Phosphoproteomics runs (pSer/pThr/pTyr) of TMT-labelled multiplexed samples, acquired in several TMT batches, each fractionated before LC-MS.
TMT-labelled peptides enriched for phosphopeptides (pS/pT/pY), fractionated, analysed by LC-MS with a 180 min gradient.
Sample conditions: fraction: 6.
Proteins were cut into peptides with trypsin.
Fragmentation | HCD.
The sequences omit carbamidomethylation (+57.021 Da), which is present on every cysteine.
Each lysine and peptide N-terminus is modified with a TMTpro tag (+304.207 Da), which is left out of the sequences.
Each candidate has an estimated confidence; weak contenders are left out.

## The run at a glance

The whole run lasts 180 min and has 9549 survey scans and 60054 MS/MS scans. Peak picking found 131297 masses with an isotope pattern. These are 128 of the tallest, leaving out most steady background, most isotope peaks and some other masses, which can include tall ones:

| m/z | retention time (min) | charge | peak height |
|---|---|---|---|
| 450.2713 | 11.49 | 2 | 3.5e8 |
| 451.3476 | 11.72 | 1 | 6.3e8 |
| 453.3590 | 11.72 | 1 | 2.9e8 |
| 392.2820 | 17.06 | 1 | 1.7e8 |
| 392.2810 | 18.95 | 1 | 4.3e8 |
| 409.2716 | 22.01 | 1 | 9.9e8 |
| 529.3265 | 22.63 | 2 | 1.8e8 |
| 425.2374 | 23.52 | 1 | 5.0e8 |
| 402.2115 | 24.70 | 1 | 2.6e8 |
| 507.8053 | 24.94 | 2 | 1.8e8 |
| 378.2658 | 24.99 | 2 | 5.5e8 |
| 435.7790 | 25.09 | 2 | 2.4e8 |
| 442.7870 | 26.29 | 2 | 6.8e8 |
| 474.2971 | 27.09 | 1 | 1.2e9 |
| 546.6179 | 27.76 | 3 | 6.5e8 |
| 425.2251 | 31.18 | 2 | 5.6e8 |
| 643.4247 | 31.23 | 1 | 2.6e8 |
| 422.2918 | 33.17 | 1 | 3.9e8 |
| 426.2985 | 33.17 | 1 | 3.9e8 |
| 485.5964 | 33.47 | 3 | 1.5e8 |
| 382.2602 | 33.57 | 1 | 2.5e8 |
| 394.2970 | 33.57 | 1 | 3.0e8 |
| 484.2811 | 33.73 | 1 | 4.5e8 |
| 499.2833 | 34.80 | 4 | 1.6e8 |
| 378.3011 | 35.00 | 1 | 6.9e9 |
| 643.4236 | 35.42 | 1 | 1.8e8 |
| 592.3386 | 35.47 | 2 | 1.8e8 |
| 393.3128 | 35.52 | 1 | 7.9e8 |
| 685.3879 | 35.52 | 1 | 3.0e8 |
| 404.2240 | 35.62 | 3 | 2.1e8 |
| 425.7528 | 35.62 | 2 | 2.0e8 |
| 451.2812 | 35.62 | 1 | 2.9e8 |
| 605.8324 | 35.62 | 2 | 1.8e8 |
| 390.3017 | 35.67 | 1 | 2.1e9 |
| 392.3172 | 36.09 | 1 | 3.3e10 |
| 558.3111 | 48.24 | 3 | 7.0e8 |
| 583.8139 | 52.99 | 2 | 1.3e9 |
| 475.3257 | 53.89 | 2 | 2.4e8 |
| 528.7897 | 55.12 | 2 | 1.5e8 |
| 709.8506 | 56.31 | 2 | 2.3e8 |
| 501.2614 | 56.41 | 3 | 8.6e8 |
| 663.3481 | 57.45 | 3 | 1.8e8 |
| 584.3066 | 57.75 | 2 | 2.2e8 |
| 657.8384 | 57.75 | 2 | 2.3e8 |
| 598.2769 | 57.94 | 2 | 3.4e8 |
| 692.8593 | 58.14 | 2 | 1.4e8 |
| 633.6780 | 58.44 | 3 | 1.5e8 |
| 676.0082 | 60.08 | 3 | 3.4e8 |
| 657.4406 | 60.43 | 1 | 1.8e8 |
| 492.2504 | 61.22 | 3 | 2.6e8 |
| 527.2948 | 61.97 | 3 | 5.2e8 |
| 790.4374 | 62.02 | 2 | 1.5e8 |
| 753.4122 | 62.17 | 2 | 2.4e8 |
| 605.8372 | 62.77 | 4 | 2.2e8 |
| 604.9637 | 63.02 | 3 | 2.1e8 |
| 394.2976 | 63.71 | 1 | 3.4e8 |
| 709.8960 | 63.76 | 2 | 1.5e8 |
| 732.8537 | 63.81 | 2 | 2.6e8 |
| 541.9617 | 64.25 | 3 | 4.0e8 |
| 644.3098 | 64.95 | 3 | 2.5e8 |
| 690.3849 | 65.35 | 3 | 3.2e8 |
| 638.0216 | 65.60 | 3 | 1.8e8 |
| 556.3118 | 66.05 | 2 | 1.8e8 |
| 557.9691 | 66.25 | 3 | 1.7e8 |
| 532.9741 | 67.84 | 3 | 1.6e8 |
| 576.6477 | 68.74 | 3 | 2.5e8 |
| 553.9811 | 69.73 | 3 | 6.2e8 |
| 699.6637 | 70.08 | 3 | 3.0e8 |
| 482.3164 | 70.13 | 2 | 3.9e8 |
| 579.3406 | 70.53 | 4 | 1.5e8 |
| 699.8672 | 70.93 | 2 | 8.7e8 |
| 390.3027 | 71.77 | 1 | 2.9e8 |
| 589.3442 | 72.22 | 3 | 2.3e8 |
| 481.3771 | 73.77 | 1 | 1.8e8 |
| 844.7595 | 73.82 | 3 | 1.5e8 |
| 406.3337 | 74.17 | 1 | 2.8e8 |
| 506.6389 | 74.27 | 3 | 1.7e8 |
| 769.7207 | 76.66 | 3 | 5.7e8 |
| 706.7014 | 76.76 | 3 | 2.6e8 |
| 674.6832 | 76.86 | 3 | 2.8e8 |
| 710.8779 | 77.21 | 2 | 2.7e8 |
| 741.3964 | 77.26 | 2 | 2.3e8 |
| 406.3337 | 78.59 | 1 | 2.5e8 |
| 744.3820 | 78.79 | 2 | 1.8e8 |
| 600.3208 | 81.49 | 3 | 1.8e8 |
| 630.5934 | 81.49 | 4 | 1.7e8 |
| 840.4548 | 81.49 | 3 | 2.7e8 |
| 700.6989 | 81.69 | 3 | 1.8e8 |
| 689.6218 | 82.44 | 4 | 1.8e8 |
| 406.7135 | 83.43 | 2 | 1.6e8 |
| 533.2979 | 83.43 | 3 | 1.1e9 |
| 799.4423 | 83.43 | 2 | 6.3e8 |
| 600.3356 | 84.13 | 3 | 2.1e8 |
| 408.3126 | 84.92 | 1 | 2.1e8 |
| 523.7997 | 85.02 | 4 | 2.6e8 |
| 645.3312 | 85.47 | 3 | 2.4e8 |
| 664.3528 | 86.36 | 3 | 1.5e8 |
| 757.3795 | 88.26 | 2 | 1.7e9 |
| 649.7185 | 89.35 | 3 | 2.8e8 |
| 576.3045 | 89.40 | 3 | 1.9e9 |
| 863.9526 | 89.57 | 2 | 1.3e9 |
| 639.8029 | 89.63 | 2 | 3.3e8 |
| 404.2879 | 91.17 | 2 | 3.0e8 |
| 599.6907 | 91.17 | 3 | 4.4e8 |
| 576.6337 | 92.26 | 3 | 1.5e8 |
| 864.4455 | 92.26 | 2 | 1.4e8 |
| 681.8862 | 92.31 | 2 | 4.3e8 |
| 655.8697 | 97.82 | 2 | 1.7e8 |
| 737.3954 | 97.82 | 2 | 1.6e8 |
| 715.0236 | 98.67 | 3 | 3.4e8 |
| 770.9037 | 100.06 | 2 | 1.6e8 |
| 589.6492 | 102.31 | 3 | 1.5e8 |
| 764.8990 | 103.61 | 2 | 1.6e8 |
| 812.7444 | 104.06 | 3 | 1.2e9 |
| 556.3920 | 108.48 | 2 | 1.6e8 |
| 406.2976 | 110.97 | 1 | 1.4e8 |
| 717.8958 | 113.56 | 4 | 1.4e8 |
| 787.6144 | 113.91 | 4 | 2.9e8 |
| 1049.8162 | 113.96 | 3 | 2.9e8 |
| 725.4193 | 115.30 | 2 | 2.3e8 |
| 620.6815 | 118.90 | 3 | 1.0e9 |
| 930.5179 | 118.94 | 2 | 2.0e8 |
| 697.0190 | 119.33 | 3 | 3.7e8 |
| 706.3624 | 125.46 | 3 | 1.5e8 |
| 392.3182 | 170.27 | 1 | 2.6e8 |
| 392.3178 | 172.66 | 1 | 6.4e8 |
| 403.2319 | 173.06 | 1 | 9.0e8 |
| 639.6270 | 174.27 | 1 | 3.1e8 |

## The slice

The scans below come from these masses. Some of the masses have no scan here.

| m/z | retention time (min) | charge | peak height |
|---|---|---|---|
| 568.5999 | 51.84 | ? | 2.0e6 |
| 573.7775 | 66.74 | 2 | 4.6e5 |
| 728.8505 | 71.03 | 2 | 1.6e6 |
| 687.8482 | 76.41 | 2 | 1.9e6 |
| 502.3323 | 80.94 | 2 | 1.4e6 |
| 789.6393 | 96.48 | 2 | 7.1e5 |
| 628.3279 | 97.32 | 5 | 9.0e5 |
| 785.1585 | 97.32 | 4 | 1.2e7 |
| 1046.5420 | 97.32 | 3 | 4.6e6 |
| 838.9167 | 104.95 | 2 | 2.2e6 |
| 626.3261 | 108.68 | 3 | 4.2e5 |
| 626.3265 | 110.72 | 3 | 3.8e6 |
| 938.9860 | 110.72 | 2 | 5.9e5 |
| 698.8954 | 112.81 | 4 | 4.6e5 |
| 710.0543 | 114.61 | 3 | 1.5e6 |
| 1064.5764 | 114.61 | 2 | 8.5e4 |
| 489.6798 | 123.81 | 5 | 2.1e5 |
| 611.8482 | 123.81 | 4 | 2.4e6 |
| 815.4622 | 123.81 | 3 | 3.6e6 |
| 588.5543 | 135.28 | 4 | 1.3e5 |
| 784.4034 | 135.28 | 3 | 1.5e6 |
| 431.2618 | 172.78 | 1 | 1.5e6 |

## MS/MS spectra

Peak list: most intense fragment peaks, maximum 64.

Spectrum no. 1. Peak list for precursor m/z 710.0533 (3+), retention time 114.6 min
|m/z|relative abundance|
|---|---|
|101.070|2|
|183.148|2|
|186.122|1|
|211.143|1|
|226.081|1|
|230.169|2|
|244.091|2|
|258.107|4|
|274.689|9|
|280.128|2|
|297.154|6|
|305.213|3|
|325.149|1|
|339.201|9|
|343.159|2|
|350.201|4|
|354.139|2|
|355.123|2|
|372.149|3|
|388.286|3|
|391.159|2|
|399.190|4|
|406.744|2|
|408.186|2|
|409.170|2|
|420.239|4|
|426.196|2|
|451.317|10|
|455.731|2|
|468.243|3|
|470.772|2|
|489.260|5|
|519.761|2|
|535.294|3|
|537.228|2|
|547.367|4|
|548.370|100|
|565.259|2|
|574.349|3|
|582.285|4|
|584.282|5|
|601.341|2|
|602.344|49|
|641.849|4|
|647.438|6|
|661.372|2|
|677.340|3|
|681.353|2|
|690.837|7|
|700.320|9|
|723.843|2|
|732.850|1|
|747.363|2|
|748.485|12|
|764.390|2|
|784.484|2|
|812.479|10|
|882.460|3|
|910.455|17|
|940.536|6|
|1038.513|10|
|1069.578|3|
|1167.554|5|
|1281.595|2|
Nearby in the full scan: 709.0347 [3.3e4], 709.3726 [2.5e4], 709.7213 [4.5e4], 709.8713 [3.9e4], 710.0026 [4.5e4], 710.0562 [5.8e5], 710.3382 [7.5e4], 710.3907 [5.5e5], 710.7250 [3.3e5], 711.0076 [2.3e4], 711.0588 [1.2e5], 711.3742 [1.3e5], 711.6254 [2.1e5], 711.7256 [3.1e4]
Assignment: DS[Phospho]LPLQENVTVPK
Estimated confidence: 0.99
Peak labels:
101.07 immonium Q
183.15 LP-CO internal
211.14 LP internal
226.08 EN-H2O internal
244.09 EN internal
258.11 QE internal
274.69 y2++
305.21 whole tag
325.15 ENV-H2O internal
339.20 PLQ internal
343.16 ENV internal
354.14 QEN-H2O internal
372.15 QEN internal
420.24 b1
451.32 y1
468.24 PLQE internal
489.26 b2-H3PO4
548.37 y2
582.29 PLQEN internal
601.34 y8-NH3++
602.34 b3-H3PO4
647.44 y3
681.35 PLQENV internal
700.32 b3
748.49 y4
812.48 b5-H3PO4
882.46 a5
910.46 b5
940.54 b6-H3PO4
1038.51 b6
1069.58 b7-H3PO4
1167.55 b7
1281.60 b8

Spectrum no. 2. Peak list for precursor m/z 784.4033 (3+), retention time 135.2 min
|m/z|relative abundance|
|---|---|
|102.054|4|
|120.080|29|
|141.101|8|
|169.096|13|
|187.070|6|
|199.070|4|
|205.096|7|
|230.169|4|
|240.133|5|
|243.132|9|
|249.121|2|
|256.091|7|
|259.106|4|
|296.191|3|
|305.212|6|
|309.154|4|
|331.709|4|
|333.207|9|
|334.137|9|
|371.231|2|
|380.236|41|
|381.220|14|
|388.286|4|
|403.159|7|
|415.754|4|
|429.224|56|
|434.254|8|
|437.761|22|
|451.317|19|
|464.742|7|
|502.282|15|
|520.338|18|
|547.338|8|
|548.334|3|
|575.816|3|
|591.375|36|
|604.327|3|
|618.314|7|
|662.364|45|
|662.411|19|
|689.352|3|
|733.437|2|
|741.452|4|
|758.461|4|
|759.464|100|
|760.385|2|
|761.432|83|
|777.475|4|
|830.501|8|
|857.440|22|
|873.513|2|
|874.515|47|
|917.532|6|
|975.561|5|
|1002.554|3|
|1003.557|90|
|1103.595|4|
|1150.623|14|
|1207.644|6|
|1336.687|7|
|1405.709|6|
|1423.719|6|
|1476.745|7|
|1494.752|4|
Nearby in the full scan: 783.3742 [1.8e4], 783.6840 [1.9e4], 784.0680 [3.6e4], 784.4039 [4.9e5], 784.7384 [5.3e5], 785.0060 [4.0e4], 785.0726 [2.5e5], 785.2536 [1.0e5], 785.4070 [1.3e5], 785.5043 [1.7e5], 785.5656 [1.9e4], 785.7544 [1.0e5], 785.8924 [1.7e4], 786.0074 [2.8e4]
Assignment: EIDVLEFGESAPAAS[Phospho]K
Estimated confidence: 0.99
Peak labels:
102.05 immonium E
120.08 immonium F
141.10 AP-CO internal
169.10 AP internal
187.07 GE internal
205.10 FG internal
240.13 APA internal
243.13 LE internal
296.19 y3-H3PO4++
305.21 whole tag
331.71 y4-H3PO4++
334.14 EFG internal
380.24 y5-H3PO4++
415.75 y6-H3PO4++
429.22 y5++
434.25 b1
451.32 y1
464.74 y6++
520.34 y2-H3PO4
547.34 b2
591.38 y3-H3PO4
618.31 y2
662.36 b3
662.41 y4-H3PO4
689.35 y3
733.44 a4
759.46 y5-H3PO4
760.39 y4
761.43 b4
830.50 y6-H3PO4
857.44 y5
874.52 b5
917.53 y7-H3PO4
975.56 a6
1003.56 b6
1103.60 y9-H3PO4
1150.62 b7
1207.64 b8
1336.69 b9
1405.71 b10-H2O
1423.72 b10
1476.75 b11-H2O
1494.75 b11

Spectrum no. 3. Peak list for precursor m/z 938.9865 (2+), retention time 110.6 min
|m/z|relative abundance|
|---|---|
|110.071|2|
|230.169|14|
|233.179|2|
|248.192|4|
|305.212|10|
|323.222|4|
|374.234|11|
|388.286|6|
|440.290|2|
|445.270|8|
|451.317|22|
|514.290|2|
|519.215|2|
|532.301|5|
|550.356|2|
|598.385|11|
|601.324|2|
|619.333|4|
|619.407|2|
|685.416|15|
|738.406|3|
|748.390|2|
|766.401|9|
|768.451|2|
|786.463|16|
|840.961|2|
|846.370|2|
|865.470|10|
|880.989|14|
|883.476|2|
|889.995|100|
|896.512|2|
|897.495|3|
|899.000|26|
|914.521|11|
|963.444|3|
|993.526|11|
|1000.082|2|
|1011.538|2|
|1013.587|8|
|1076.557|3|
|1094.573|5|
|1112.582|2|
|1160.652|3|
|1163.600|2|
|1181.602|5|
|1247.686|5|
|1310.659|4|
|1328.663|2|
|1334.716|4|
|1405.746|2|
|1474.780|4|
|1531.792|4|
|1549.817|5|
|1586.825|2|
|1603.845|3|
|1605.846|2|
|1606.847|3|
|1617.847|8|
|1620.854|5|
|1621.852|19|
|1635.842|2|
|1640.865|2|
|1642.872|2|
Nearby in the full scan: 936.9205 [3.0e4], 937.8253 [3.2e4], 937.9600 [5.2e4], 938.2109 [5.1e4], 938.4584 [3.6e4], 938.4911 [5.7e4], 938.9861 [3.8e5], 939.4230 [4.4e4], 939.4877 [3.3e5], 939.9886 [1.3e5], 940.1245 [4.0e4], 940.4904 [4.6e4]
Assignment: S[Phospho]ASSFVQTSFK
Estimated confidence: 0.99
Peak labels:
305.21 whole tag
445.27 b2-H3PO4
451.32 y1
532.30 b3-H3PO4
598.39 y2
619.33 b4-H3PO4
685.42 y3
766.40 b5-H3PO4
768.45 y4-H2O
786.46 y4
846.37 b5-H2O
865.47 b6-H3PO4
890.00 precursor-H3PO4++
896.51 y5-H2O
897.50 y5-NH3
914.52 y5
963.44 b6
993.53 b7-H3PO4
1013.59 y6
1094.57 b8-H3PO4
1160.65 y7
1181.60 b9-H3PO4
1247.69 y8
1328.66 b10-H3PO4
1334.72 y9
1405.75 y10

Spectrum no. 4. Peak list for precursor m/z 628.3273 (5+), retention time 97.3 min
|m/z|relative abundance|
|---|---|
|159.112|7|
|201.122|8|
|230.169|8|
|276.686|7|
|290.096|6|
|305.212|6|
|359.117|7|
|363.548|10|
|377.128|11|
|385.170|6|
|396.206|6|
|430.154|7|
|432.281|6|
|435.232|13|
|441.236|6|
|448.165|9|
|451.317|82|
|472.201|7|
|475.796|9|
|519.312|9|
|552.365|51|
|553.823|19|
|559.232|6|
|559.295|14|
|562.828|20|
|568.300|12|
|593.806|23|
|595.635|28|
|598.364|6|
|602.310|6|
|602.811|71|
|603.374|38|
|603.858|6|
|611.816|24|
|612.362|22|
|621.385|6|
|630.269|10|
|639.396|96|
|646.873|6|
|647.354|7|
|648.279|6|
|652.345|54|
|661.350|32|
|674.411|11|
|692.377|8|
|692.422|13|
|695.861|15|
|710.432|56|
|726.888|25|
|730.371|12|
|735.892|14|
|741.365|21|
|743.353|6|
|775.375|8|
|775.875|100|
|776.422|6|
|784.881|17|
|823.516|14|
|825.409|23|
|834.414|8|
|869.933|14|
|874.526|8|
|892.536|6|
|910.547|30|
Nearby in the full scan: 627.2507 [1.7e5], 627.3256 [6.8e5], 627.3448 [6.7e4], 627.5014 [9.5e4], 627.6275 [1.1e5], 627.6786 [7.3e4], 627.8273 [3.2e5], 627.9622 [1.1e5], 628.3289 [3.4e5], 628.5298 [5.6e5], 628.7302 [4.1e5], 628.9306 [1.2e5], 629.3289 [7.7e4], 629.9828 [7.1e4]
Assignment: KGS[Phospho]SSSVCSVASSSDISLASTK
Estimated confidence: 0.90
Also possible: KGSS[Phospho]SSVCSVASSSDISLASTK (0.05)
The doubt is over which residue is modified.
Peak labels for the leading candidate:
201.12 IS internal
276.69 y2++
290.10 SSD internal
305.21 whole tag
377.13 SSSD internal
432.28 b3-H3PO4++
451.32 y1
475.80 b4-H3PO4++
519.31 b5-H3PO4++
552.37 y2
559.30 b5-H2O++
562.83 b6-H3PO4++
568.30 b5++
602.81 b6-H2O++
611.82 b6++
612.36 b7-H3PO4++
621.39 y3-H2O
639.40 y3
652.35 b7-H2O++
661.35 b7++
692.38 b8-H3PO4++
692.42 y4-H2O
710.43 y4
726.89 y12-H2O++
735.89 y12++
741.37 b8++
775.88 b9-H2O++
776.42 y13-H2O++
784.88 b9++
823.52 y5
825.41 b10-H2O++
834.41 b10++
869.93 b11++
892.54 y6-H2O
910.55 y6

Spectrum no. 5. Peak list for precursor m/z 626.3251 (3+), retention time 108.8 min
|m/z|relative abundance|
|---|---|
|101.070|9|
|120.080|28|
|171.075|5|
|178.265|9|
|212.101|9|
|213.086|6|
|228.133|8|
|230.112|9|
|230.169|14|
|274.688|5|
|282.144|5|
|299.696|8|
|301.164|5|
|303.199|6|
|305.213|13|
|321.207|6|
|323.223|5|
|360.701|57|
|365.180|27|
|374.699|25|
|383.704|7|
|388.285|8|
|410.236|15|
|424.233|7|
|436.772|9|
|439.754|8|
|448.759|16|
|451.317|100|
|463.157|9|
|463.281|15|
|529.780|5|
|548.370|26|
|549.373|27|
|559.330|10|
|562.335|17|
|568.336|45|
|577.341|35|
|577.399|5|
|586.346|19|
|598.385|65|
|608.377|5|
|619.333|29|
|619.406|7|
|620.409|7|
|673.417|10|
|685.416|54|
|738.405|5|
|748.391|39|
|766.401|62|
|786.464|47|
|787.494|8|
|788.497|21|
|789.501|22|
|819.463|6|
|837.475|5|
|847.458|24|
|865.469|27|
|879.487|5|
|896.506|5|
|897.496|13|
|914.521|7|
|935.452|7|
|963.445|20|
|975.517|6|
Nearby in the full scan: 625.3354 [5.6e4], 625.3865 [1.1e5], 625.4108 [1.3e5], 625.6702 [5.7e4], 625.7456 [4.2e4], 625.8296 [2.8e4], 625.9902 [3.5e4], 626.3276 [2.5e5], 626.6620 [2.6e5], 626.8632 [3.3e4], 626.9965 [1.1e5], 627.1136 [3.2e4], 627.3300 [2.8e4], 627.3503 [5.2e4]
Same neutral mass as scan 3, at another charge, but 2 min earlier. A modification may sit on another residue here, which would move the fragments between the two sites. The peaks in common include scan 3's b6, y1, y2, y3, y4 and y5.
Assignment: SASS[Phospho]FVQTSFK
Estimated confidence: 0.65
Also possible: SAS[Phospho]SFVQTSFK (0.30)
The doubt is over which residue is modified.
Peak labels for the leading candidate:
101.07 immonium Q
120.08 immonium F
212.10 QT-H2O internal
228.13 VQ internal
230.11 QT internal
299.70 y2++
305.21 whole tag
448.76 y5-H2O++
451.32 y1
463.28 b2
598.39 y2
619.33 b4-H3PO4
685.42 y3
766.40 b5-H3PO4
786.46 y4
865.47 b6-H3PO4
896.51 y5-H2O
897.50 y5-NH3
914.52 y5
935.45 a6
963.45 b6

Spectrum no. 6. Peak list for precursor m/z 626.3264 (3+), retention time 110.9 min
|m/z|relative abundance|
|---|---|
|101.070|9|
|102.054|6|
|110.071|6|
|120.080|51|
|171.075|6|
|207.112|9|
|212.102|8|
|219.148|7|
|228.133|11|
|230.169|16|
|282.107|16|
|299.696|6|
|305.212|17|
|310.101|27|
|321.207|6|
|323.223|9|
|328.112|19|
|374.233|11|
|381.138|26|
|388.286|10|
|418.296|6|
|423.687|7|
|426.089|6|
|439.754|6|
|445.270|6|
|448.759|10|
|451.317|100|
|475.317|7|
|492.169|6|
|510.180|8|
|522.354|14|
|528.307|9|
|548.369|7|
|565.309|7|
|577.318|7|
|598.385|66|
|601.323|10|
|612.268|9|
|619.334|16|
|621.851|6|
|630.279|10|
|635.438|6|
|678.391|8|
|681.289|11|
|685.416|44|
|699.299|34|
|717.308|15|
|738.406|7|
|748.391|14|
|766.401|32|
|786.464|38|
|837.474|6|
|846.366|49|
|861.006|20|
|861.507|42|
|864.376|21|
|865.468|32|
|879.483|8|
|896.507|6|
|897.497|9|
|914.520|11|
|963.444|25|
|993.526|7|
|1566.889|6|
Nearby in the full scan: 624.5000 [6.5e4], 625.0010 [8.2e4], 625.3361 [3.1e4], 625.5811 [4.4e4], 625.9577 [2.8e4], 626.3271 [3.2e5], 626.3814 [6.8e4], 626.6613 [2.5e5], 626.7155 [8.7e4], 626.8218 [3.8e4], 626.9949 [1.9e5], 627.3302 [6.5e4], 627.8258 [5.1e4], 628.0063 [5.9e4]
The same neutral mass as scan 3, in a different charge state and at about the same time. Shared peaks include scan 3's b6, y1, y2, y3, y4 and y5.
Assignment: S[Phospho]ASSFVQTSFK
Estimated confidence: 0.95
Peak labels:
101.07 immonium Q
120.08 immonium F
228.13 VQ internal
299.70 y2++
305.21 whole tag
445.27 b2-H3PO4
448.76 y5-H2O++
451.32 y1
598.39 y2
612.27 b3-H2O
619.33 b4-H3PO4
630.28 b3
685.42 y3
699.30 b4-H2O
717.31 b4
766.40 b5-H3PO4
786.46 y4
846.37 b5-H2O
864.38 b5
865.47 b6-H3PO4
896.51 y5-H2O
897.50 y5-NH3
914.52 y5
963.44 b6
993.53 b7-H3PO4

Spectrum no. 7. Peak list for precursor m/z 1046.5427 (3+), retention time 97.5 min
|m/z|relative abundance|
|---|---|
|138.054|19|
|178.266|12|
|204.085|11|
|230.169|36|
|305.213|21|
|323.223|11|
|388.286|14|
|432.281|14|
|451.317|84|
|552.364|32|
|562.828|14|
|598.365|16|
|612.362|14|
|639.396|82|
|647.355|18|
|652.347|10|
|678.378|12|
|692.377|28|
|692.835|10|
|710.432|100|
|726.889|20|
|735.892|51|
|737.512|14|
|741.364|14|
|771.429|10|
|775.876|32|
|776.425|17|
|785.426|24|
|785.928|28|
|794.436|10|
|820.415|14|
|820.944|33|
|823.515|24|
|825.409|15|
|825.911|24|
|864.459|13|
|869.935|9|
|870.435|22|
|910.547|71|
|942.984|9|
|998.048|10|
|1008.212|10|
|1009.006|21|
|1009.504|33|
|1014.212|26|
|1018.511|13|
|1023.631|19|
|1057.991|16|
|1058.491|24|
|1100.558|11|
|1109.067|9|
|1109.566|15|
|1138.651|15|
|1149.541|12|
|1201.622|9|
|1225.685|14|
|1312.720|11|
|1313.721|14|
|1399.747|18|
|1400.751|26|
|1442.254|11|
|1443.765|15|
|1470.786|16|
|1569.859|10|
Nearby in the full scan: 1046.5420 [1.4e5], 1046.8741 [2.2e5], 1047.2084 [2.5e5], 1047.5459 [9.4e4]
Same neutral mass as scan 4, at another charge and at about the same time. Recurring here: scan 4's b11++, y1, y2, y3, y4, y5, y6 and y12++.
Assignment: KGS[Phospho]SSSVCSVASSSDISLASTK
Estimated confidence: 0.60
Also possible: KGSSSS[Phospho]VCSVASSSDISLASTK (0.20); KGSSS[Phospho]SVCSVASSSDISLASTK (0.10); KGSS[Phospho]SSVCSVASSSDISLASTK (0.05)
The doubt is over which residue is modified.
Peak labels for the leading candidate:
305.21 whole tag
432.28 b3-H3PO4++
451.32 y1
552.36 y2
562.83 b6-H3PO4++
612.36 b7-H3PO4++
639.40 y3
652.35 b7-H2O++
692.38 b8-H3PO4++
710.43 y4
726.89 y12-H2O++
735.89 y12++
737.51 b1
741.36 b8++
775.88 b9-H2O++
776.43 y13-H2O++
785.43 y13++
785.93 y13++ 13C
820.94 b11-H3PO4++
823.52 y5
825.41 b10-H2O++
825.91 b10-H2O++ 13C
864.46 b12-H3PO4++
869.94 b11++
910.55 y6
1009.01 b15-H3PO4++
1009.50 b15-H3PO4++ 13C
1023.63 y7
1057.99 b15++
1058.49 b15++ 13C
1109.07 b17-H3PO4++
1109.57 b17-H3PO4++ 13C
1138.65 y8
1149.54 b17-NH3++
1225.69 y9
1312.72 y10
1313.72 y10 13C
1399.75 y11
1400.75 y11 13C
1470.79 y12
1569.86 y13

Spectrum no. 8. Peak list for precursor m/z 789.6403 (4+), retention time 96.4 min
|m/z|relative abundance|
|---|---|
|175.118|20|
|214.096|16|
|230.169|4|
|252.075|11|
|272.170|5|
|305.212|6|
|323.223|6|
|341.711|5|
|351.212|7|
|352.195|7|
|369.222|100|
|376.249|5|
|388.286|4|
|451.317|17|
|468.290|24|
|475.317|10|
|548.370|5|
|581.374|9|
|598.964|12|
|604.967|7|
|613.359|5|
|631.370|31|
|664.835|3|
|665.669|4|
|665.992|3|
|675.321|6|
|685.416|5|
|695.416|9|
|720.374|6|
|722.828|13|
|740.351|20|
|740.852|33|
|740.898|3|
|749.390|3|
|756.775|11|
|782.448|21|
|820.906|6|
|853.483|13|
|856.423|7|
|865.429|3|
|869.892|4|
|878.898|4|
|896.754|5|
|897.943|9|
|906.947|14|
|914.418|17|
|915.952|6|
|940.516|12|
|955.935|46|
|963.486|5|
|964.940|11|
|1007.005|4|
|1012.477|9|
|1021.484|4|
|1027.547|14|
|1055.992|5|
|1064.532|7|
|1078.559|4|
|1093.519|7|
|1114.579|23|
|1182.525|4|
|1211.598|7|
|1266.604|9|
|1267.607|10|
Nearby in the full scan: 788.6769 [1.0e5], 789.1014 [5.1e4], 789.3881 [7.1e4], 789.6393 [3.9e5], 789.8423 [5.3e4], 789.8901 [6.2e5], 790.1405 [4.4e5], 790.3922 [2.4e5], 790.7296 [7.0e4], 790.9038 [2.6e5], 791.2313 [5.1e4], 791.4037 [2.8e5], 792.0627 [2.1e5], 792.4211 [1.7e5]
Assignment: AVSS[Phospho]PPTS[Phospho]PRPGSAATISSSASNIVPPR
Estimated confidence: 0.65
Also possible: AVS[Phospho]SPPTS[Phospho]PRPGSAATISSSASNIVPPR (0.20); AVSS[Phospho]PPT[Phospho]SPRPGSAATISSSASNIVPPR (0.05)
The doubt is over which residue is modified.
Peak labels for the leading candidate:
175.12 y1
272.17 y2
305.21 whole tag
351.21 y3-H2O
352.20 y3-NH3
369.22 y3
376.25 b1
468.29 y4
475.32 b2
581.37 y5
631.37 b4-H3PO4
695.42 y6
722.83 b10++
782.45 y7
853.48 y8
865.43 b15-H3PO4++
869.89 b14-H2O++
878.90 b14++
914.42 b15++
915.95 b16-H3PO4++
940.52 y9
955.94 b16-H2O++
964.94 b16++
1012.48 b17-H2O++
1021.48 b17++
1027.55 y10
1055.99 b18-H2O++
1093.52 b8-H3PO4
1114.58 y11

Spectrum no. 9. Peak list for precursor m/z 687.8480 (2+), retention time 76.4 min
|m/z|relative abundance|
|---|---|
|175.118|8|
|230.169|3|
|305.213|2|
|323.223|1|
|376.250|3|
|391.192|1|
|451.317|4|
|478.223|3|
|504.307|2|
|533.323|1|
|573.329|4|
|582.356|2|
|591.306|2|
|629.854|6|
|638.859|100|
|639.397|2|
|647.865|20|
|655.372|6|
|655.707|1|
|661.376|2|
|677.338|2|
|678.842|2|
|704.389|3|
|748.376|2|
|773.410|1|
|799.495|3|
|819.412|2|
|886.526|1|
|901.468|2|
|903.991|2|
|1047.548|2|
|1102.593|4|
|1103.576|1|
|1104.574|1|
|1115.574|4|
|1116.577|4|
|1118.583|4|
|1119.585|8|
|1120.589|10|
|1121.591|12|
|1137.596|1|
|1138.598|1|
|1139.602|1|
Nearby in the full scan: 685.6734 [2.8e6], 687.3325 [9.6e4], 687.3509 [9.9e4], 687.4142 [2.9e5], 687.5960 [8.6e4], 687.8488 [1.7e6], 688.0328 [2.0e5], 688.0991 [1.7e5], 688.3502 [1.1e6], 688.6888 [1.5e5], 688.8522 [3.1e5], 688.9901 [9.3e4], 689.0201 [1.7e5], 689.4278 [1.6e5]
Assignment: AQS[Phospho]LLSTDR
Estimated confidence: 0.99
Peak labels:
175.12 y1
305.21 whole tag
376.25 b1
391.19 y3
478.22 y4
504.31 b2
573.33 b3-H3PO4
591.31 y5
638.86 precursor-H3PO4++
678.84 precursor-H2O++
704.39 y6
773.41 y7-H3PO4
799.50 b5-H3PO4
886.53 b6-H3PO4
901.47 y8-H3PO4
1102.59 b8-H3PO4

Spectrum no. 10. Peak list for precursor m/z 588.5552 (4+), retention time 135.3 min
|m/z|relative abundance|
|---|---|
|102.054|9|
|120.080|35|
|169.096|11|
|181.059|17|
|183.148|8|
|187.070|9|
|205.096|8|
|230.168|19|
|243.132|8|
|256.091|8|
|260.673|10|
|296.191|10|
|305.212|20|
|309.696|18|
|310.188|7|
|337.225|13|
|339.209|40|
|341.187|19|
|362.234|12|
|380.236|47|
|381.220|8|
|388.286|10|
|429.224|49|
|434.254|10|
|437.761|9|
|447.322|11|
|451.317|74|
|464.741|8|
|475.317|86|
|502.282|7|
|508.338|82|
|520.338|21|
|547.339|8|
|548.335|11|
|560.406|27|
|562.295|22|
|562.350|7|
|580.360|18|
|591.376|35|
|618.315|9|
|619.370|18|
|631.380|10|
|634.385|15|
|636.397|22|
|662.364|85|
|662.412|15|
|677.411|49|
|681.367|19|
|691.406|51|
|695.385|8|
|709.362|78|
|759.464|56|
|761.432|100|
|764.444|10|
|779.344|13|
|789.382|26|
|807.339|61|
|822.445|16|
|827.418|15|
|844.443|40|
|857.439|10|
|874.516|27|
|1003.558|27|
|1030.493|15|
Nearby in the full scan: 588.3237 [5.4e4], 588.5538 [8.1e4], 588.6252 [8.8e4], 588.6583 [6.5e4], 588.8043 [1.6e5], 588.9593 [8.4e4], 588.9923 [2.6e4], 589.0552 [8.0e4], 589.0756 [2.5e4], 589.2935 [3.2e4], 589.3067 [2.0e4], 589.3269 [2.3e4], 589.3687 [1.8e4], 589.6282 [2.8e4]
The same neutral mass as scan 2, at another charge and at about the same time. Recurring here: that scan's b4, b5, b6, y1, y2, y5, y5++ and y6++.
Assignment: EIDVLEFGESAPAAS[Phospho]K
Estimated confidence: 0.99
Peak labels:
102.05 immonium E
120.08 immonium F
260.67 y2-H3PO4++
296.19 y3-H3PO4++
305.21 whole tag
380.24 y5-H3PO4++
429.22 y5++
434.25 b1
451.32 y1
464.74 y6++
520.34 y2-H3PO4
547.34 b2
591.38 y3-H3PO4
618.32 y2
662.36 b3
662.41 y4-H3PO4
759.46 y5-H3PO4
761.43 b4
857.44 y5
874.52 b5
1003.56 b6

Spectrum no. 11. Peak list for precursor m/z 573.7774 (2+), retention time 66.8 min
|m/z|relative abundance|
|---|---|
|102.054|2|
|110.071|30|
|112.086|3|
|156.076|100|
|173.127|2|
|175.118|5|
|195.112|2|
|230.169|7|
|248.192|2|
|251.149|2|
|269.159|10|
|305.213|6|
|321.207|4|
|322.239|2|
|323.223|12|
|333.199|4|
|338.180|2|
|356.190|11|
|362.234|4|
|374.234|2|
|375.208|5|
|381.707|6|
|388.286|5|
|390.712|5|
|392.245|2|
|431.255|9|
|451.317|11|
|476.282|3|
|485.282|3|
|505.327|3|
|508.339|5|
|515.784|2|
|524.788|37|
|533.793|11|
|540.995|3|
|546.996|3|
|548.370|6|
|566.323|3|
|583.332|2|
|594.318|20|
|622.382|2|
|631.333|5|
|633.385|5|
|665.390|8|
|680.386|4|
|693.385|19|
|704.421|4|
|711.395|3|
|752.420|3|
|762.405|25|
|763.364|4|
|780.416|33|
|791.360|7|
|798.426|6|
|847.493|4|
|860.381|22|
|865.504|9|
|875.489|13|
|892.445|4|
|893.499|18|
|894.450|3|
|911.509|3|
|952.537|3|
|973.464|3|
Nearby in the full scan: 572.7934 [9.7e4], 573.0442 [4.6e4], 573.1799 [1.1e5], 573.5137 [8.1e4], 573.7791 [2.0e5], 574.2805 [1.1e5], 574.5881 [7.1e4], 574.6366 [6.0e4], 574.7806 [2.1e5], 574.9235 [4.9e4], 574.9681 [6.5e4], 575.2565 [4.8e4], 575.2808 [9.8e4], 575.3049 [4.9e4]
Assignment: GS[Phospho]YVSIH
Estimated confidence: 0.99
Peak labels:
110.07 immonium H
156.08 y1
251.15 y2-H2O
269.16 y2
305.21 whole tag
338.18 y3-H2O
356.19 y3
362.23 b1
431.26 b2-H3PO4
524.79 precursor-H3PO4++
594.32 b3-H3PO4
693.39 b4-H3PO4
763.36 a4
780.42 b5-H3PO4
791.36 b4
860.38 b5-H2O
893.50 b6-H3PO4
973.46 b6-H2O

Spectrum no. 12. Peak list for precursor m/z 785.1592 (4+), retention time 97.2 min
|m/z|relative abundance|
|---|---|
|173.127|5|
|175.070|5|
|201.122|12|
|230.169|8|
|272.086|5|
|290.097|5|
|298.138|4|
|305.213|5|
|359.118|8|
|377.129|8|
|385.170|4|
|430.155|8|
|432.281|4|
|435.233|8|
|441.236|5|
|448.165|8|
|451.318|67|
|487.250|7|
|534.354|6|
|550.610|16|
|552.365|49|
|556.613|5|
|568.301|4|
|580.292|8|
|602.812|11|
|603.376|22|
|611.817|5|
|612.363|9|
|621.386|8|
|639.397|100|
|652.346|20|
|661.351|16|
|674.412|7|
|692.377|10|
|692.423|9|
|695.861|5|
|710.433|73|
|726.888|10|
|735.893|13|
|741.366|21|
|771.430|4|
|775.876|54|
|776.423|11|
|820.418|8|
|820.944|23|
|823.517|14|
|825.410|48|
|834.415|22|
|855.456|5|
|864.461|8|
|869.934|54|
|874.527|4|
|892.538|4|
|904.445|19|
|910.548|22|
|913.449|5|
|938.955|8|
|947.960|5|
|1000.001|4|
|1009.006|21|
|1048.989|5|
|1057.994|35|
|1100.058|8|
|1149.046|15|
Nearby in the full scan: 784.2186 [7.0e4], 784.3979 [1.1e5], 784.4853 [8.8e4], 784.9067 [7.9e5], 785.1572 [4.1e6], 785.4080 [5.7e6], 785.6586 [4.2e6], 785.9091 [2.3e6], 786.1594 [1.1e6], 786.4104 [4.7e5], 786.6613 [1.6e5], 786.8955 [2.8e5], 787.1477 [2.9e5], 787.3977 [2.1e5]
Assignment: KGS[Phospho]SSSVCSVASSSDISLASTK
Estimated confidence: 0.40
Also possible: KGSS[Phospho]SSVCSVASSSDISLASTK (0.25); KGSSS[Phospho]SVCSVASSSDISLASTK (0.20); KGSSSS[Phospho]VCSVASSSDISLASTK (0.05)
The doubt is over which residue is modified.
Peak labels for the leading candidate:
173.13 IS-CO internal
175.07 SS internal
201.12 IS internal
272.09 SSD-H2O internal
290.10 SSD internal
305.21 whole tag
377.13 SSSD internal
432.28 b3-H3PO4++
451.32 y1
534.35 y2-H2O
552.37 y2
568.30 b5++
602.81 b6-H2O++
611.82 b6++
612.36 b7-H3PO4++
621.39 y3-H2O
639.40 y3
652.35 b7-H2O++
661.35 b7++
692.38 b8-H3PO4++
692.42 y4-H2O
710.43 y4
726.89 y12-H2O++
735.89 y12++
741.37 b8++
775.88 b9-H2O++
776.42 y13-H2O++
820.94 b11-H3PO4++
823.52 y5
825.41 b10-H2O++
834.42 b10++
864.46 b12-H3PO4++
869.93 b11++
892.54 y6-H2O
904.45 b12-H2O++
910.55 y6
913.45 b12++
947.96 b13-H2O++
1009.01 b15-H3PO4++
1048.99 b15-H2O++
1057.99 b15++
1149.05 b17-H2O++

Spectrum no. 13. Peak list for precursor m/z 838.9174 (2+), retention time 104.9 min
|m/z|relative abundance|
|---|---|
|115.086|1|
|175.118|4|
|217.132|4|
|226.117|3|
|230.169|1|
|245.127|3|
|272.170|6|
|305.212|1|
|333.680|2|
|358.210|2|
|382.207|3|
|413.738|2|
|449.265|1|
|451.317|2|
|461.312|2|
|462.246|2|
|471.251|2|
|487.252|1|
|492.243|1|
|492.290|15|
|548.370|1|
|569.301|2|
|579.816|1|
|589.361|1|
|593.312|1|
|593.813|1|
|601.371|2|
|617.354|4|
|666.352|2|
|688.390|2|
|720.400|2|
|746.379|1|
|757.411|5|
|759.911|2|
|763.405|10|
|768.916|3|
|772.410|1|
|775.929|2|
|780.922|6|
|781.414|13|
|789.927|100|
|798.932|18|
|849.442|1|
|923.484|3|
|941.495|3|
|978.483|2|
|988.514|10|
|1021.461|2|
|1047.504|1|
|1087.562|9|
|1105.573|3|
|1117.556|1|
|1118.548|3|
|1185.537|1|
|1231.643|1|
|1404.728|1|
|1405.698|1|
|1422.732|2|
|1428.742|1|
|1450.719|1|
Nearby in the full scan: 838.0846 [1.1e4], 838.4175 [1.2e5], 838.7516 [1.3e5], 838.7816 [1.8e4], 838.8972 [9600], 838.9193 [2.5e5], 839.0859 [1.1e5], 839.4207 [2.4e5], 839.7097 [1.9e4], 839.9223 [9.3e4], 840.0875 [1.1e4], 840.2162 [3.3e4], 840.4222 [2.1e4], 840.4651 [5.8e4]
Assignment: RAS[Phospho]EELDGLFR
Estimated confidence: 0.98
Peak labels:
175.12 y1
305.21 whole tag
461.31 b1
492.29 y4
601.37 b3-H3PO4
720.40 y6
789.93 precursor-H3PO4++
849.44 y7
978.48 y8
1047.50 y9-H3PO4
1087.56 b7-H3PO4
1118.55 y10-H3PO4
1185.54 b7
1404.73 b10-H3PO4

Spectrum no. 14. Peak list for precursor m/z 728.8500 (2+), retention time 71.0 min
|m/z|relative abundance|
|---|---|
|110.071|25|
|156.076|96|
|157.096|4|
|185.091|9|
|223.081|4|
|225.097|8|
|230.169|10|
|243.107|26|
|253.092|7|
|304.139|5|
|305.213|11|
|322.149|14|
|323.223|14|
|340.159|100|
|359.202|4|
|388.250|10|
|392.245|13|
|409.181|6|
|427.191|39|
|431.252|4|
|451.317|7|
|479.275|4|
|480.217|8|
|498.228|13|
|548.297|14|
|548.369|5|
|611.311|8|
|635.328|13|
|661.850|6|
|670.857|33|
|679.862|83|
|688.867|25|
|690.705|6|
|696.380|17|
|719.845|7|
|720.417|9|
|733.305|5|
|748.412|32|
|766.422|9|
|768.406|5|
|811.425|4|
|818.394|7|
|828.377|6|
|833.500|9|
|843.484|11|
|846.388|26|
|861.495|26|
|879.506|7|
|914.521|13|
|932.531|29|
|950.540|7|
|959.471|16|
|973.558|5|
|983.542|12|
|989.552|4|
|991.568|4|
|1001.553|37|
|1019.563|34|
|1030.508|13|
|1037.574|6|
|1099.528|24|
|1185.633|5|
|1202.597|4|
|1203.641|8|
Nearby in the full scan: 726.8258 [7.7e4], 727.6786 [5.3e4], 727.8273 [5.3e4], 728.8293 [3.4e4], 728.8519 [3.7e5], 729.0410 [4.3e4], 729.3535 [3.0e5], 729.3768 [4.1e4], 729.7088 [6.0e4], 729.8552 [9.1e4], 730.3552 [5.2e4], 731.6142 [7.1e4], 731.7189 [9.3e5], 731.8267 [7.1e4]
Assignment: SSS[Phospho]SLLASPSH
Estimated confidence: 0.98
Peak labels:
110.07 immonium H
156.08 y1
157.10 SP-CO internal
185.09 SP internal
225.10 y2-H2O
243.11 y2
305.21 whole tag
322.15 y3-H2O
340.16 y3
392.25 b1
409.18 y4-H2O
427.19 y4
479.28 b2
480.22 y5-H2O
498.23 y5
548.30 b3-H3PO4
611.31 y6
635.33 b4-H3PO4
679.86 precursor-H3PO4++
719.85 precursor-H2O++
733.31 b4
748.41 b5-H3PO4
811.43 y8
818.39 a5
828.38 b5-H2O
846.39 b5
861.50 b6-H3PO4
932.53 b7-H3PO4
959.47 b6
1019.56 b8-H3PO4
1030.51 b7
1099.53 b8-H2O
1203.64 b10-H3PO4

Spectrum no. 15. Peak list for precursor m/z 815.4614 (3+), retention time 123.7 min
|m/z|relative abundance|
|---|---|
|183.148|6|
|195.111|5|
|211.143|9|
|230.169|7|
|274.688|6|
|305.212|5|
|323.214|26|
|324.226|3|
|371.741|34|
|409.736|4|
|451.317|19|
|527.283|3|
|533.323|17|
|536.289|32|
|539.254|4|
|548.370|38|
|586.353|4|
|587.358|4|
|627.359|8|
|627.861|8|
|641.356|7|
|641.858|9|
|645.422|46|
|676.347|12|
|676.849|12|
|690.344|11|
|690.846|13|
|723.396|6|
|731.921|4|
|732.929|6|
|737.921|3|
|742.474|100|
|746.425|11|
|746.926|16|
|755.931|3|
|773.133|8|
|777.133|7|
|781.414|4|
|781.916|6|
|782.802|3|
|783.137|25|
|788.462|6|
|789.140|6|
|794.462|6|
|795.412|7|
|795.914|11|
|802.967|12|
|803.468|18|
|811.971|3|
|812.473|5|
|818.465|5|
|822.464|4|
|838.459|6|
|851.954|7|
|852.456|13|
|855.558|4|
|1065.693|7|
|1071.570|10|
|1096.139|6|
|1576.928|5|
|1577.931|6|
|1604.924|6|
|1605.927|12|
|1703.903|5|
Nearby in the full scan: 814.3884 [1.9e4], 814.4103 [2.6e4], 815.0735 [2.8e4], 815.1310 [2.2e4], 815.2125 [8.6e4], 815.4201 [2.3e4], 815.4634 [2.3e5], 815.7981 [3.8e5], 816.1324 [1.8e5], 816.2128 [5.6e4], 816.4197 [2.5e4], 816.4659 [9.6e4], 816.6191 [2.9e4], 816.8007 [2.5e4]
Assignment: LDERPSS[Phospho]PIPLLPPPK
Estimated confidence: 0.85
Also possible: LDERPS[Phospho]SPIPLLPPPK (0.15)
The doubt is over which residue is modified.
Peak labels for the leading candidate:
183.15 PI-CO internal
195.11 PP internal
211.14 PI internal
274.69 y2++
305.21 whole tag
323.21 y3++
324.23 IPL internal
371.74 y4++
409.74 b4++
451.32 y1
533.32 b2
536.29 b7-H3PO4++
548.37 y2
641.36 b9-H3PO4++
641.86 b9-H3PO4++ 13C
645.42 y3
690.34 b9++
690.85 b9++ 13C
742.47 y4
746.43 b11-H3PO4++
746.93 b11-H3PO4++ 13C
782.80 precursor-H3PO4+++
795.41 b11++
795.91 b11++ 13C
802.97 b12-H3PO4++
803.47 b12-H3PO4++ 13C
818.47 b4
851.95 b12++
852.46 b12++ 13C
855.56 y5
1065.69 y7
1071.57 b7-H3PO4
1604.92 b12-H3PO4

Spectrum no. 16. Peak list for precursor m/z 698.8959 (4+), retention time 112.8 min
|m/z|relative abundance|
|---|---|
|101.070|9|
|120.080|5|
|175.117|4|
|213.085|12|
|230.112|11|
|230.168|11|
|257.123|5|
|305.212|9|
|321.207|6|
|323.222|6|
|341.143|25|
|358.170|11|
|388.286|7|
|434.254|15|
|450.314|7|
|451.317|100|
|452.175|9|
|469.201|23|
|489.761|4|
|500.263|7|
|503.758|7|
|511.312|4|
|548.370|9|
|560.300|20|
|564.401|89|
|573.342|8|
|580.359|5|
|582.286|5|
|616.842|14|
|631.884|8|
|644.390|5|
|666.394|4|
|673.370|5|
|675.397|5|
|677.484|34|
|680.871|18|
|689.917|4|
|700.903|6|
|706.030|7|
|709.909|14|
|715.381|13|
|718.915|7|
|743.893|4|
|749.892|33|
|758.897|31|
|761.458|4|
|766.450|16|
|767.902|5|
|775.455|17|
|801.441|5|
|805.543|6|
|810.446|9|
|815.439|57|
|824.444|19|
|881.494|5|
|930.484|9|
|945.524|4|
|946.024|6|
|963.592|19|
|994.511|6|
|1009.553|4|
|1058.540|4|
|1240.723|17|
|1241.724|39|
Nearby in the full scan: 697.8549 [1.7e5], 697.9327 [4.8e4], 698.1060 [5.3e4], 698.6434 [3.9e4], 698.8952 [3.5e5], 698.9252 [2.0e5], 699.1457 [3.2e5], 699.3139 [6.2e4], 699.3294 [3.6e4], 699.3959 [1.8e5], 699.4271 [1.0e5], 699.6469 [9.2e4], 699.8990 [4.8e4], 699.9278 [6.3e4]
Assignment: RQS[Phospho]HLLLQSSLPDQQLLK
Estimated confidence: 0.80
Also possible: RQS[Phospho]HLLLQSSIPDQQLLK (0.10)
I/L variants: identical fragment masses.
Peak labels for the leading candidate:
101.07 immonium Q
213.09 PD internal
257.12 QQ internal
305.21 whole tag
341.14 PDQ internal
451.32 y1
469.20 PDQQ internal
503.76 b5++
511.31 b6-H3PO4++
560.30 b6++
564.40 y2
573.34 y7++
582.29 PDQQL internal
616.84 b7++
631.88 b8-H3PO4++
675.40 b9-H3PO4++
677.48 y3
680.87 b8++
706.03 b15+++
715.38 b9-H2O++
718.92 b10-H3PO4++
758.90 b10-H2O++
767.90 b10++
775.46 b11-H3PO4++
805.54 y4
815.44 b11-H2O++
824.44 b11++
881.49 b13-H3PO4++
930.48 b13++
945.52 b14-H3PO4++
946.02 b14-H3PO4++ 13C
994.51 b14++
1009.55 b15-H3PO4++
1058.54 b15++
1241.72 y8-NH3

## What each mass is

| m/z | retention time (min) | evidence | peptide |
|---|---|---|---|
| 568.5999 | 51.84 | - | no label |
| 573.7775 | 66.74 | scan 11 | GS[Phospho]YVSIH |
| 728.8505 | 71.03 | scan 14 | SSS[Phospho]SLLASPSH |
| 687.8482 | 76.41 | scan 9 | AQS[Phospho]LLSTDR |
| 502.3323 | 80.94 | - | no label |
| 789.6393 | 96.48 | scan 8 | AVSS[Phospho]PPTS[Phospho]PRPGSAATISSSASNIVPPR (site uncertain) |
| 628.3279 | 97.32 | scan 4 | KGS[Phospho]SSSVCSVASSSDISLASTK (site uncertain) |
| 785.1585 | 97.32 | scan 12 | KGS[Phospho]SSSVCSVASSSDISLASTK (site uncertain) |
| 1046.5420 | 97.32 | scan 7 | KGS[Phospho]SSSVCSVASSSDISLASTK (site uncertain) |
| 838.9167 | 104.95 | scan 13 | RAS[Phospho]EELDGLFR |
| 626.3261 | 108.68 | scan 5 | SASS[Phospho]FVQTSFK (site uncertain) |
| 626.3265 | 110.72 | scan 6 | S[Phospho]ASSFVQTSFK |
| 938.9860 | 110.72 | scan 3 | S[Phospho]ASSFVQTSFK |
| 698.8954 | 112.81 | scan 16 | RQS[Phospho]HLLLQSSLPDQQLLK (I or L uncertain) |
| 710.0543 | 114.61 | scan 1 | DS[Phospho]LPLQENVTVPK |
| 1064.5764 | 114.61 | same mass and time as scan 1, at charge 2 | DS[Phospho]LPLQENVTVPK |
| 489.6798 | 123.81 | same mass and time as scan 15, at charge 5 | LDERPSS[Phospho]PIPLLPPPK (site uncertain) |
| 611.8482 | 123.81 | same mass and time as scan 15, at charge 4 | LDERPSS[Phospho]PIPLLPPPK (site uncertain) |
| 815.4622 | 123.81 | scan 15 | LDERPSS[Phospho]PIPLLPPPK (site uncertain) |
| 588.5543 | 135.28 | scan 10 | EIDVLEFGESAPAAS[Phospho]K |
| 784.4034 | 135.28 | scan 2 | EIDVLEFGESAPAAS[Phospho]K |
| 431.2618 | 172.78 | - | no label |